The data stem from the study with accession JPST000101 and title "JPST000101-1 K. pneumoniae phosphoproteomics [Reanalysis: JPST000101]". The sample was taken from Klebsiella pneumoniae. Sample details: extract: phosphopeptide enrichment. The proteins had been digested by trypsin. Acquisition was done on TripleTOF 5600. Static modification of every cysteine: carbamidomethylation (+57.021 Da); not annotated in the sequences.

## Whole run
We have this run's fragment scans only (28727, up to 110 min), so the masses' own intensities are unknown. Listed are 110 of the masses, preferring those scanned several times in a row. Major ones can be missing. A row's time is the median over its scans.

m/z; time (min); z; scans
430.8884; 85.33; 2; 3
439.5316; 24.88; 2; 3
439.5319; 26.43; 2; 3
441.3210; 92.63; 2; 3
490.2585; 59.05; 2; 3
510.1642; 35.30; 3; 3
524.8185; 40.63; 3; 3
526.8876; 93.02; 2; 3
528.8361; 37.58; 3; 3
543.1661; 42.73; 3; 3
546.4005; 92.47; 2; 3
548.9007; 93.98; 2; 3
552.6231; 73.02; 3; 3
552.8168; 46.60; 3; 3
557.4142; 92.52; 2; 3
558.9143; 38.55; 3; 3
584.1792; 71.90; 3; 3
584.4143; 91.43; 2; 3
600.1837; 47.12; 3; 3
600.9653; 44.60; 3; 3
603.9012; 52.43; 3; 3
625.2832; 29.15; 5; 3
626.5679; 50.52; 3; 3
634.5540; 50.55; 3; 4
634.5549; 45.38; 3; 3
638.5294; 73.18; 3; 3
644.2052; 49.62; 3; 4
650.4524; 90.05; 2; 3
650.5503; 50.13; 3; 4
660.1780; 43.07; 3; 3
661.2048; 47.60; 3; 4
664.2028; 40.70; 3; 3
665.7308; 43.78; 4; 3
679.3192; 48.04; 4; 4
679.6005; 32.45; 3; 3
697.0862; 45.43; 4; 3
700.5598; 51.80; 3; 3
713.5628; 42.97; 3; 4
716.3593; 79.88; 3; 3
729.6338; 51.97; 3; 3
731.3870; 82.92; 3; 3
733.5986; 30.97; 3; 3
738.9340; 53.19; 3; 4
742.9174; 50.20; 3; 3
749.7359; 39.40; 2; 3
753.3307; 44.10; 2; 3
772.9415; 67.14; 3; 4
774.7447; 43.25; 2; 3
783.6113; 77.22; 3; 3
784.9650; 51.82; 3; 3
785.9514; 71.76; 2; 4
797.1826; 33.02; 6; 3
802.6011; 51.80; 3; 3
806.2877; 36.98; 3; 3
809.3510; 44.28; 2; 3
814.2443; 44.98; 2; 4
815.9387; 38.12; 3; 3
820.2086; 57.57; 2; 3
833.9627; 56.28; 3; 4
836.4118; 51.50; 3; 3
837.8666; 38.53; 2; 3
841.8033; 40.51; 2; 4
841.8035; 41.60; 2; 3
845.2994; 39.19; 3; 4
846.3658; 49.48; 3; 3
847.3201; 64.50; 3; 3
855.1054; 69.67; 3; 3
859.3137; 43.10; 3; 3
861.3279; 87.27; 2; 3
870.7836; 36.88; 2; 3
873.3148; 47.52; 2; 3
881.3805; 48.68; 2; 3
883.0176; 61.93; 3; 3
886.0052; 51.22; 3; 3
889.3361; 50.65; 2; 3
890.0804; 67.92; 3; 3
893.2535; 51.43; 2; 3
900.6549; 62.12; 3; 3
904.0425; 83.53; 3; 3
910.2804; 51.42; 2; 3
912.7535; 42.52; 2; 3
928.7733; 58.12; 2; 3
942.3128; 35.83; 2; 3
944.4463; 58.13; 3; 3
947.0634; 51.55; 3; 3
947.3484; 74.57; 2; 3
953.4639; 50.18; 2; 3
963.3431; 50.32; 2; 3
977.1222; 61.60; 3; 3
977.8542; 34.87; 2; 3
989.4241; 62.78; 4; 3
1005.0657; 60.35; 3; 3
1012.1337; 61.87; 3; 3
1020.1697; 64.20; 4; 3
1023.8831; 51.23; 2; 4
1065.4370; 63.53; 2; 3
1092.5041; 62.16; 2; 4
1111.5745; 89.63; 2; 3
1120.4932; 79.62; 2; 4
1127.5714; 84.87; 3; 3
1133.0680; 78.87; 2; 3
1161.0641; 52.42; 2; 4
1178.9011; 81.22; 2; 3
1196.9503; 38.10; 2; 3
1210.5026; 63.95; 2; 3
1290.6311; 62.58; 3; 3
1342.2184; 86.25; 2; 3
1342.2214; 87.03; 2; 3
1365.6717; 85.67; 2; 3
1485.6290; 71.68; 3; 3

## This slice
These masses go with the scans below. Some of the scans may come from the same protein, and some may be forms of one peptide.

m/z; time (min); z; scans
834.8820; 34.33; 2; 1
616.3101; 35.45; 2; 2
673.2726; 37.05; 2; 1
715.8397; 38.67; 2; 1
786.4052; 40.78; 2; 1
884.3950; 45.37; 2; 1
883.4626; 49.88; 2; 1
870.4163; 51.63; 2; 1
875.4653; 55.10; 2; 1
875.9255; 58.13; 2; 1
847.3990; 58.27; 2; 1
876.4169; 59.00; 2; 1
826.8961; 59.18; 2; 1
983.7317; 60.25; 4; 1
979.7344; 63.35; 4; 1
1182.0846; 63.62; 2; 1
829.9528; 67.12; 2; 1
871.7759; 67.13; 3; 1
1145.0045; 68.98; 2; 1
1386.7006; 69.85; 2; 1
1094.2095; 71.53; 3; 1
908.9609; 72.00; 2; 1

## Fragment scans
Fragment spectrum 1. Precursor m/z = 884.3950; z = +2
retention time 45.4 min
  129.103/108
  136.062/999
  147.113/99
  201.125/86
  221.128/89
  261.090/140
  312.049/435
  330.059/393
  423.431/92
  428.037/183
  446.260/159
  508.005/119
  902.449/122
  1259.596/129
Candidate: METFNNENDQVDALK (good, 90%)
From: Ancillary SecYEG translocon subunit (SAMEA3649733_01576, A0ABD7NLG4)
Fragment matches:
147.113 → y1
446.260 → y4
902.449 → y8
1259.596 → y11
261.090 → b2
129.103 → y1-H2O

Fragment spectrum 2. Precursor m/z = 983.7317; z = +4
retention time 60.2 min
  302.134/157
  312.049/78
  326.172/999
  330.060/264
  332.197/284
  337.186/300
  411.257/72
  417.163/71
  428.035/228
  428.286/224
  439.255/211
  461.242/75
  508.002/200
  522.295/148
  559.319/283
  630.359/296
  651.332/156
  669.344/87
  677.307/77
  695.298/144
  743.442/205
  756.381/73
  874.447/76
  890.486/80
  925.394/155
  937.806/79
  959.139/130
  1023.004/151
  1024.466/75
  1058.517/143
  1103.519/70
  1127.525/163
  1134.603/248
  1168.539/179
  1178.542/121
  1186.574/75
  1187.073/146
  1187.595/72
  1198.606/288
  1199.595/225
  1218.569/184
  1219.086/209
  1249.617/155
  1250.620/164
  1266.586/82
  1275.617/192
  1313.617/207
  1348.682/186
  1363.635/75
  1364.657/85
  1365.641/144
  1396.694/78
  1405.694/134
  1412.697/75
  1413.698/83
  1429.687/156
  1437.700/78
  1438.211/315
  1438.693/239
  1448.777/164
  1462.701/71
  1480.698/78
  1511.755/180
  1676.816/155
Candidate: FLAETDQGPVPVEITEVEDDHVVVDGNHM(ox)LAGQNLK (good, 90%)
From: Peptidyl-prolyl cis-trans isomerase (slyD, A0A332EBB0)
Fragment matches:
559.319 → y5
630.359 → y6
743.442 → y7
890.486 → y8
1198.606 → y11
1313.617 → y12
1412.697 → y13
1511.755 → y14
756.381 → y14 2+
874.447 → y16 2+
1103.519 → y20 2+
1218.569 → y22 2+
1437.700 → y26 2+
332.197 → b3
461.242 → b4
677.307 → b6
1058.517 → b10
1134.603 → y11-CH4SO
1186.574 → y22-CH4SO 2+
1266.586 → y23-NH3 2+
1405.694 → y26-CH4SO 2+
1676.816 → y31-H2O 2+
302.134 → int. AET
326.172 → int. PVE
417.163 → int. AETD
439.255 → int. PVEI
522.295 → int. PVPVE
669.344 → int. PVEITE
1187.073 → y22-CH4SO 2+ isotope
1413.698 → y13 isotope

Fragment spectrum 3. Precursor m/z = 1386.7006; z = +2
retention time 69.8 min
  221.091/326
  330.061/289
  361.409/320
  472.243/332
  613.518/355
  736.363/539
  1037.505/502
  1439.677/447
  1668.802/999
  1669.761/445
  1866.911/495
Candidate: GYLVSGDLVVVTQGDVMSTIGSTNTTR with an M+2 precursor (tentative, 60%)
From: Pyruvate kinase (pykA, A0ABD7UQ66), if the peptide is right
Fragment matches:
736.363 → y7
1037.505 → y10
1439.677 → y14
1668.802 → y16
1866.911 → y18
221.091 → b2

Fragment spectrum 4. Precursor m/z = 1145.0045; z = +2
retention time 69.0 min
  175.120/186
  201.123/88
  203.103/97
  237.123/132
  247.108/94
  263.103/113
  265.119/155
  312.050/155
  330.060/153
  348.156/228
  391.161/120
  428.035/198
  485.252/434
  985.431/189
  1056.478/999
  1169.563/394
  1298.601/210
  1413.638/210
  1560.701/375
Candidate: TTYTFDFDEIAEQQDFYR (firm, 99%)
From: Barstar family protein (yhcO, A0A0V9IQP8)
Fragment matches:
175.120 → y1
485.252 → y3
1056.478 → y8
1169.563 → y9
1298.601 → y10
1413.638 → y11
1560.701 → y12
203.103 → b2
348.156 → b3-H2O
237.123 → int. TY-CO
247.108 → int. TY-H2O
263.103 → int. FD
265.119 → int. TY
391.161 → int. QDF

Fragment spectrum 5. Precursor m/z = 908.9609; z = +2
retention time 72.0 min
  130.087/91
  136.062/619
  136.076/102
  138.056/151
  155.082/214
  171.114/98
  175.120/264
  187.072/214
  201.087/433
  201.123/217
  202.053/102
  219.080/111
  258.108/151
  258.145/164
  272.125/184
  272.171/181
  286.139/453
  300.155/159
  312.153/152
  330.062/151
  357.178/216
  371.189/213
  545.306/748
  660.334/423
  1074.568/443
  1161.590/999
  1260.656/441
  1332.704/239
Candidate: GEVAEAVSGMLIDLQER (firm, 99%)
From: Tryptophan--tRNA ligase (trpS, A0A332Y4A7)
Fragment matches:
175.120 → y1
545.306 → y4
660.334 → y5
1074.568 → y9
1161.590 → y10
1260.656 → y11
187.072 → b2
286.139 → b3
357.178 → b4
258.145 → a3
171.114 → int. VA
201.087 → int. AE
258.108 → int. QE
272.125 → int. AEA
300.155 → int. EVA

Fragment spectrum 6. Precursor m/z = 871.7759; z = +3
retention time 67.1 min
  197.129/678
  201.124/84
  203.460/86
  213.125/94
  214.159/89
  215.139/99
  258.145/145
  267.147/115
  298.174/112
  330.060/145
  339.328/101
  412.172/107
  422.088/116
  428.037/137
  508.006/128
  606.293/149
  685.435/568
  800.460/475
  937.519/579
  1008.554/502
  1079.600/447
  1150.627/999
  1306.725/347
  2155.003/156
Candidate: GVTPVFFDSQNDGVAAAHDAVNLLR (good, 90%)
From: Pyruvate kinase (pykA, A0ABD7UQ66)
Fragment matches:
685.435 → y6
800.460 → y7
937.519 → y8
1008.554 → y9
1079.600 → y10
1150.627 → y11
1306.725 → y13
258.145 → b3
197.129 → int. PV
201.124 → int. VT
298.174 → int. VTP
606.293 → int. PVFFD

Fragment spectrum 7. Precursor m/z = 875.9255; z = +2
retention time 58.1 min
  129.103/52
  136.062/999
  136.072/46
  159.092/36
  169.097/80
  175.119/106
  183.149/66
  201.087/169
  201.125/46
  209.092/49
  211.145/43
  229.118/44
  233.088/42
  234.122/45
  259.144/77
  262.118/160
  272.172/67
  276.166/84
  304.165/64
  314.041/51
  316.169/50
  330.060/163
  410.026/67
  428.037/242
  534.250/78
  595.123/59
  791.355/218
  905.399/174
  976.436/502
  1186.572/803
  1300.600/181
Candidate: VGFFNPIANGAEEETR (firm, 99%)
From: Small ribosomal subunit protein bS16 (rpsP, A6TCL7)
Fragment matches:
175.119 → y1
276.166 → y2
534.250 → y4
791.355 → y7
905.399 → y8
976.436 → y9
1186.572 → y11
304.165 → b3
259.144 → y2-NH3
129.103 → a2
183.149 → int. PI-CO
201.087 → int. AE
211.145 → int. PI
262.118 → int. FN

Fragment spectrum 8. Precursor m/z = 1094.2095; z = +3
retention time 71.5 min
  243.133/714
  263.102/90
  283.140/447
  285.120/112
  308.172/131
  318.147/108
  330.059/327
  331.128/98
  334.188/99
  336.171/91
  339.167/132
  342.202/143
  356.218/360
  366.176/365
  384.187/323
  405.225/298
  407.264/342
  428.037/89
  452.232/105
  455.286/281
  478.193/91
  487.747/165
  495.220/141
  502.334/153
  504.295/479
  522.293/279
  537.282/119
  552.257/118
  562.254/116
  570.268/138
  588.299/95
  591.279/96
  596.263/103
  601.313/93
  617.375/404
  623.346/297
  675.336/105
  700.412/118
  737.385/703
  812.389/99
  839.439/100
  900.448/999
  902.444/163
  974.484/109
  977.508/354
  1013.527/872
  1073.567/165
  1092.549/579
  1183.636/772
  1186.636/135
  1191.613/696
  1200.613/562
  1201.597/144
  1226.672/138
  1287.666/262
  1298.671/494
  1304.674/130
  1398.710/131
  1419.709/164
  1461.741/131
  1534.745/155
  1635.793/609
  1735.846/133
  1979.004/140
Candidate: ETPNATWPVHAVITNSTYDGLLYNTDFIK (good, 90%)
From: lysine decarboxylase (cadA, B6ZN46)
Fragment matches:
407.264 → y3
522.293 → y4
623.346 → y5
737.385 → y6
900.448 → y7
1013.527 → y8
1183.636 → y10
1298.671 → y11
1461.741 → y12
495.220 → b5-H2O
596.263 → b6-H2O
1398.710 → b13-H2O
283.140 → int. PNA
308.172 → int. VHA
331.128 → int. NTD
334.188 → int. PVH
384.187 → int. TPNA
405.225 → int. PVHA
478.193 → int. NTDF
504.295 → int. PVHAV
570.268 → int. PNATW
617.375 → int. PVHAVI
Likely co-fragmented peptide: IEIVVTDDIVDTCVDTIIR (2+, m/z 1095.07): b2 243.133, b3 356.218, b4 455.286, y4 502.334, y8 977.508, y10 1191.613, y12 1419.709, y13 1534.745, y14 1635.793

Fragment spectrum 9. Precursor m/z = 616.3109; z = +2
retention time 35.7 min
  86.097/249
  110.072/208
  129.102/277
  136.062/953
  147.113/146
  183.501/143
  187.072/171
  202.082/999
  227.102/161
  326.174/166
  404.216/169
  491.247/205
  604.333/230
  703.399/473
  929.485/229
Candidate: SNTPEVLSGAEK (firm, 99%)
From: Ancillary SecYEG translocon subunit (SAMEA3649733_01576, A0ABD7NLG4)
Fragment matches:
147.113 → y1
404.216 → y4
491.247 → y5
604.333 → y6
703.399 → y7
929.485 → y9
202.082 → b2
129.102 → y1-H2O
227.102 → int. PE
326.174 → int. PEV
86.097 → imm. L/I

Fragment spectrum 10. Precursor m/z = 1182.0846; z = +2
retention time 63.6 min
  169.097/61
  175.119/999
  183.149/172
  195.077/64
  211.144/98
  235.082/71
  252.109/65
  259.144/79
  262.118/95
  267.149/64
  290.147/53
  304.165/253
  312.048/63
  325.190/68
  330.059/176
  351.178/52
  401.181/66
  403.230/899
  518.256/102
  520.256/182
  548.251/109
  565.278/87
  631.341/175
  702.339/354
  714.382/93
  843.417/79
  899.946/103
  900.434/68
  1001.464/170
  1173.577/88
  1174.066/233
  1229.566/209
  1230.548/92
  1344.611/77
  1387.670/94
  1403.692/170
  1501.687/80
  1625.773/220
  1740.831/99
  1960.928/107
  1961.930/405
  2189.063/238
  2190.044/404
Compared with scan 7, the neutral mass is about 612.32 Da heavier. Shared peaks include scan 7's b3 and y1. Moved by the same mass: that scan's y7 to 1403.692 (y12 here).
Candidate: VGFFNPIANGAEEETRLDLDR (good, 90%)
From: Small ribosomal subunit protein bS16 (rpsP, A6TCL7)
Fragment matches:
175.119 → y1
290.147 → y2
403.230 → y3
518.256 → y4
631.341 → y5
1403.692 → y12
702.339 → y12 2+
899.946 → y16 2+
304.165 → b3
565.278 → b5
1960.928 → b18
2189.063 → b20
2190.044 → y19-NH3
548.251 → b5-NH3
1173.577 → precursor-NH3 2+
183.149 → int. PI-CO
211.144 → int. PI
262.118 → int. FN

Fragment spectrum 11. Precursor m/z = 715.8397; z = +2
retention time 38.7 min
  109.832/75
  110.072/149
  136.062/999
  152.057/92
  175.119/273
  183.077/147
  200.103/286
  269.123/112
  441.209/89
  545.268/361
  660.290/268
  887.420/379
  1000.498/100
Candidate: AQCAINIDSPGER (firm, 99%)
From: Protein YhjJ, putative peptidase (yhjJ, A0A2X3BRT4)
Fragment matches:
175.119 → y1
545.268 → y5
660.290 → y6
887.420 → y8
1000.498 → y9
200.103 → b2
441.209 → y4-NH3
183.077 → b2-NH3

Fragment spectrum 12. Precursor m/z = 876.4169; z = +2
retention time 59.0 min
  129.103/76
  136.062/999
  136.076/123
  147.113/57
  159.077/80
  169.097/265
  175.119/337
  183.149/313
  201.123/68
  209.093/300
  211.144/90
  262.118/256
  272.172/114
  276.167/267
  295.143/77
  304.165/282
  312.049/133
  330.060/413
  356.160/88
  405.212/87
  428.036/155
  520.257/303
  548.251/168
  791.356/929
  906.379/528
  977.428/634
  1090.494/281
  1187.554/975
Compared with scan 7, the neutral mass is about 0.98 Da heavier. The peaks in common include that scan's b3, y1, y2 and y7. Moved by the same mass: that scan's y8 to 906.379, y9 to 977.428, y11 to 1187.554.
Candidate: VGFFNPIAN(deam)GAEEETR (firm, 99%)
From: Small ribosomal subunit protein bS16 (rpsP, A6TCL7)
Fragment matches:
175.119 → y1
276.167 → y2
405.212 → y3
791.356 → y7
906.379 → y8
977.428 → y9
1090.494 → y10
1187.554 → y11
304.165 → b3
548.251 → b5-NH3
129.103 → a2
183.149 → int. PI-CO
211.144 → int. PI
262.118 → int. FN
295.143 → int. FF

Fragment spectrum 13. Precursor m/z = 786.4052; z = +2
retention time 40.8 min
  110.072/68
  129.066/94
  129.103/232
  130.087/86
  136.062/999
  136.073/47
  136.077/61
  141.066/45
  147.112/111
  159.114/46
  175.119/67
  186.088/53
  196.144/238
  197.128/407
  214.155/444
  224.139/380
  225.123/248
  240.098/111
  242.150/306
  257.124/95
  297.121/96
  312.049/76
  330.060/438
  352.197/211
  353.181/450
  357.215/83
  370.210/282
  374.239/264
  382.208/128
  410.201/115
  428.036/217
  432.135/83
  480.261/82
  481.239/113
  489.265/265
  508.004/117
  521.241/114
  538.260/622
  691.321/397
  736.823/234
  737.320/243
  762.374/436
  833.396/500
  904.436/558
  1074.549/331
Candidate: QLQQGLAAASDDNLK (firm, 99%)
From: Ancillary SecYEG translocon subunit (SAMEA3649733_01576, A0ABD7NLG4)
Fragment matches:
147.112 → y1
374.239 → y3
489.265 → y4
691.321 → y6
762.374 → y7
833.396 → y8
904.436 → y9
1074.549 → y11
242.150 → b2
370.210 → b3
129.103 → y1-H2O
130.087 → y1-NH3
357.215 → y3-NH3
224.139 → b2-H2O
225.123 → b2-NH3
352.197 → b3-H2O
353.181 → b3-NH3
480.261 → b4-H2O
481.239 → b4-NH3
538.260 → b5-NH3
214.155 → a2
186.088 → int. QG
257.124 → int. QQ
432.135 → int. SDDN

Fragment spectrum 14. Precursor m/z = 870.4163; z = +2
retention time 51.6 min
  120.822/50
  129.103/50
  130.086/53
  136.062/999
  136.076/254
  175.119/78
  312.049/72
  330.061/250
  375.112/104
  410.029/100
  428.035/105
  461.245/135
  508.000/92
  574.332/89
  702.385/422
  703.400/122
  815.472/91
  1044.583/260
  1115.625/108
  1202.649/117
Candidate: N(deam)GSDYSATQIGALAGASR (good, 90%)
From: Bifunctional aspartokinase/homoserine dehydrogenase (metL, A0A331N6H5)
Fragment matches:
175.119 → y1
461.245 → y5
574.332 → y6
702.385 → y8
815.472 → y9
1044.583 → y11
1115.625 → y12
1202.649 → y13
375.112 → b4
136.076 → imm. Y

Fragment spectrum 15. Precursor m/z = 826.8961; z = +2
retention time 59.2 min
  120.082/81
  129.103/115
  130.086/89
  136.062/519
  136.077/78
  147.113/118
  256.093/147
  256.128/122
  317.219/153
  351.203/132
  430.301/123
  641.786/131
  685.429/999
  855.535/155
Candidate: DGTM(ox)DDFGIPASIVAK (good, 90%)
From: lysine decarboxylase (cadA, B6ZN46)
Fragment matches:
147.113 → y1
317.219 → y3
430.301 → y4
685.429 → y7
855.535 → y9
129.103 → y1-H2O
130.086 → y1-NH3
256.093 → b3-H2O
256.128 → int. PAS
120.082 → imm. F

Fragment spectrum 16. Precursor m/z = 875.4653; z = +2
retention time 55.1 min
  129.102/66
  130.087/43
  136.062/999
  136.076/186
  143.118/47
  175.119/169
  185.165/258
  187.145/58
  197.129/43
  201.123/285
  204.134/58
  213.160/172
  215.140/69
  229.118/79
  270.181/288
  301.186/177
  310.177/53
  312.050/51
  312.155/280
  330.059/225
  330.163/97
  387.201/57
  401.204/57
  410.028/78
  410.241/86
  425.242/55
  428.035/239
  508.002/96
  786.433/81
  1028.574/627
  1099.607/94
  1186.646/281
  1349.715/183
Candidate: IVGMYSAPAGSTVLIDR (good, 90%)
From: lysine decarboxylase (cadA, B6ZN46)
Fragment matches:
175.119 → y1
1028.574 → y10
1099.607 → y11
1186.646 → y12
1349.715 → y13
213.160 → b2
270.181 → b3
786.433 → y7-NH3
185.165 → a2
201.123 → int. TV
229.118 → int. ID
136.076 → imm. Y

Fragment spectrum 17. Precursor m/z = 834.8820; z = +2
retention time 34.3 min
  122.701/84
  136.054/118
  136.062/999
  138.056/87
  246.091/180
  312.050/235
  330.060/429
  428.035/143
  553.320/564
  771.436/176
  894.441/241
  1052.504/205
Candidate: MNFSHGTPEDHQLR (good, 90%)
From: Pyruvate kinase (pykA, A0ABD7UQ66)
Fragment matches:
553.320 → y4
894.441 → y7
1052.504 → y9
246.091 → b2

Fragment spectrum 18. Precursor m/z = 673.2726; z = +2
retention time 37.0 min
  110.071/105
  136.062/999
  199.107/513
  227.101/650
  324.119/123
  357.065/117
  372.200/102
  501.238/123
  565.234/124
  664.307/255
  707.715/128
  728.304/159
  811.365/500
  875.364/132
Candidate: EDPEFYENM(ox)R (good, 90%)
From: lysine decarboxylase (cadA, B6ZN46)
Fragment matches:
565.234 → y4
728.304 → y5
875.364 → y6
372.200 → y3-CH4SO
501.238 → y4-CH4SO
664.307 → y5-CH4SO
324.119 → b3-H2O

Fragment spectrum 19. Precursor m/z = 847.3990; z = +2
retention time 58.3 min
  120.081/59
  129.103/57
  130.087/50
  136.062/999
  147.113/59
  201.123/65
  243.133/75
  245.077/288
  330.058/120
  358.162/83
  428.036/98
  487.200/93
Candidate: DELELVQGASNEFDK (good, 90%)
From: Peptide chain release factor 3 (prfC, A6THZ0)
Fragment matches:
147.113 → y1
245.077 → b2
358.162 → b3
487.200 → b4
129.103 → y1-H2O
130.087 → y1-NH3
120.081 → imm. F

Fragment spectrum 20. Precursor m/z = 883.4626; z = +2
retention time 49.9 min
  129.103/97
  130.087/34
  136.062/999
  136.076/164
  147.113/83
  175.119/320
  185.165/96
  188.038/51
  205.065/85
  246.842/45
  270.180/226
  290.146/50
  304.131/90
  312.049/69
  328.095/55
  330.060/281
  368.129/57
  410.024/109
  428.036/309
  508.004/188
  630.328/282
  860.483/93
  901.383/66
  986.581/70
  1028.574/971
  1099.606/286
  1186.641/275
Against scan 16, the neutral mass is about 15.99 Da heavier. Shared peaks include scan 16's b3, y1, y10, y11 and y12.
Candidate: IVGM(ox)YSAPAGSTVLIDR (good, 90%)
From: lysine decarboxylase (cadA, B6ZN46)
Fragment matches:
175.119 → y1
290.146 → y2
860.483 → y8
1028.574 → y10
1099.606 → y11
1186.641 → y12
270.180 → b3
185.165 → a2
205.065 → int. GM(ox)
304.131 → int. VGM(ox)
368.129 → int. GM(ox)Y
136.076 → imm. Y

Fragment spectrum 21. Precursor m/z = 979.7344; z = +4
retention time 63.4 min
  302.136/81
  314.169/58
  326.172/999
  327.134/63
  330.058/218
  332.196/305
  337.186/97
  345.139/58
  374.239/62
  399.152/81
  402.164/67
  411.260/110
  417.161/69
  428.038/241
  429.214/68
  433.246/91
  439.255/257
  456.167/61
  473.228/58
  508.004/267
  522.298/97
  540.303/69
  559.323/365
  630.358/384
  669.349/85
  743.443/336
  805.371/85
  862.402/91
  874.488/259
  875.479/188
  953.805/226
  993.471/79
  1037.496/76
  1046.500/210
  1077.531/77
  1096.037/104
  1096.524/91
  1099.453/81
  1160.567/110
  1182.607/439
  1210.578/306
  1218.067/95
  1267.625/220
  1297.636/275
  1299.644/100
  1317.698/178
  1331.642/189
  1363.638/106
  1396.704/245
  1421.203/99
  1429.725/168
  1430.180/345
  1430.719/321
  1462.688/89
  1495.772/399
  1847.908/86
Relative to scan 2, the neutral mass is about 15.99 Da lighter. Shared peaks include that scan's b3, y5, y6 and y7. Moved by the same mass: that scan's y8 to 874.488, y11 to 1182.607, y12 to 1297.636, y13 to 1396.704, y14 to 1495.772.
Candidate: FLAETDQGPVPVEITEVEDDHVVVDGNHMLAGQNLK (good, 90%)
From: Peptidyl-prolyl cis-trans isomerase (slyD, A0A332EBB0)
Fragment matches:
374.239 → y3
559.323 → y5
630.358 → y6
743.443 → y7
874.488 → y8
1182.607 → y11
1297.636 → y12
1396.704 → y13
1495.772 → y14
1210.578 → y22 2+
1331.642 → y24 2+
1429.725 → y26 2+
332.196 → b3
805.371 → b7
862.402 → b8
1037.496 → y19-NH3 2+
1421.203 → y26-NH3 2+
302.136 → int. AET
314.169 → int. LAE
326.172 → int. PVE
345.139 → int. TDQ
402.164 → int. TDQG
417.161 → int. AETD
439.255 → int. PVEI
473.228 → int. EITE
540.303 → int. PVEIT
669.349 → int. PVEITE

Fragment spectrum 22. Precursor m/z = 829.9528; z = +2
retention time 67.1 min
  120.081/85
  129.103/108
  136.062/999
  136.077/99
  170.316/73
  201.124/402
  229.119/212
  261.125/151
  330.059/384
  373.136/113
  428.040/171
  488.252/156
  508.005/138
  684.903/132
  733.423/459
Candidate: DIVDQELLPYVQVK (tentative, 60%)
From: Intermembrane phospholipid transport system binding protein MlaC (mlaC, A0A2X3F906), if the peptide is right
Fragment matches:
733.423 → y6
229.119 → b2
129.103 → y1-H2O
201.124 → a2
373.136 → int. DQE
488.252 → int. PYVQ
136.077 → imm. Y

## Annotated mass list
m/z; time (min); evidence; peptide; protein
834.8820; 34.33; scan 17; MNFSHGTPEDHQLR; pykA
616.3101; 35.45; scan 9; SNTPEVLSGAEK; Ancillary SecYEG translocon subunit (A0ABD7NLG4)
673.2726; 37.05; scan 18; EDPEFYENM(ox)R; cadA
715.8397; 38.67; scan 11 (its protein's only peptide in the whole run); AQCAINIDSPGER; yhjJ (rests on one peptide)
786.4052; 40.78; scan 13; QLQQGLAAASDDNLK; Ancillary SecYEG translocon subunit (A0ABD7NLG4)
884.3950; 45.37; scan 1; METFNNENDQVDALK; Ancillary SecYEG translocon subunit (A0ABD7NLG4)
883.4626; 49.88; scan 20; IVGM(ox)YSAPAGSTVLIDR; cadA
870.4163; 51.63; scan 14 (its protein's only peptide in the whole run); N(deam)GSDYSATQIGALAGASR; metL (rests on one peptide)
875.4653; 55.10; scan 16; IVGMYSAPAGSTVLIDR; cadA
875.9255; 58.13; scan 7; VGFFNPIANGAEEETR; rpsP
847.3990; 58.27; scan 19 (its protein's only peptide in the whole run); DELELVQGASNEFDK; prfC (rests on one peptide)
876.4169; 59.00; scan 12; VGFFNPIAN(deam)GAEEETR; rpsP
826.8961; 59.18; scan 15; DGTM(ox)DDFGIPASIVAK; cadA
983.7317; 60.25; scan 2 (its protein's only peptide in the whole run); FLAETDQGPVPVEITEVEDDHVVVDGNHM(ox)LAGQNLK; slyD (rests on one peptide)
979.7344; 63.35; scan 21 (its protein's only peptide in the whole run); FLAETDQGPVPVEITEVEDDHVVVDGNHMLAGQNLK; slyD (rests on one peptide)
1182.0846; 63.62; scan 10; VGFFNPIANGAEEETRLDLDR; rpsP
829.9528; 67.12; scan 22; DIVDQELLPYVQVK (uncertain); mlaC, if the peptide is right
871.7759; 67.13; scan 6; GVTPVFFDSQNDGVAAAHDAVNLLR; pykA
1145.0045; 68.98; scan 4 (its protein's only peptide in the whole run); TTYTFDFDEIAEQQDFYR; yhcO (rests on one peptide)
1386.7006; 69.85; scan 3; GYLVSGDLVVVTQGDVMSTIGSTNTTR with an M+2 precursor (uncertain); pykA, if the peptide is right
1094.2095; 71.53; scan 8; ETPNATWPVHAVITNSTYDGLLYNTDFIK; cadA
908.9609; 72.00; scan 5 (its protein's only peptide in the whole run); GEVAEAVSGMLIDLQER; trpS (rests on one peptide)

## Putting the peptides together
- Scans 1, 9 and 13: 3 peptides of Ancillary SecYEG translocon subunit (SAMEA3649733_01576, A0ABD7NLG4). These scans cover residues 1-15, 66-77 and 110-124 of its 206 residues.
- Scans 6 and 17: 2 peptides of Pyruvate kinase (pykA, A0ABD7UQ66). These scans cover residues 37-50 and 422-446 of its 480 residues. Scan 3 may belong here too.
- Scans 7, 10 and 12: 2 peptides of Small ribosomal subunit protein bS16 (rpsP, A6TCL7). These scans cover residues 36-56 of its 82 residues.
- Scans 8, 15, 16, 18 and 20: 4 peptides of lysine decarboxylase (cadA, B6ZN46). These scans cover residues 228-244, 293-321, 503-518 and 578-587 of its 717 residues.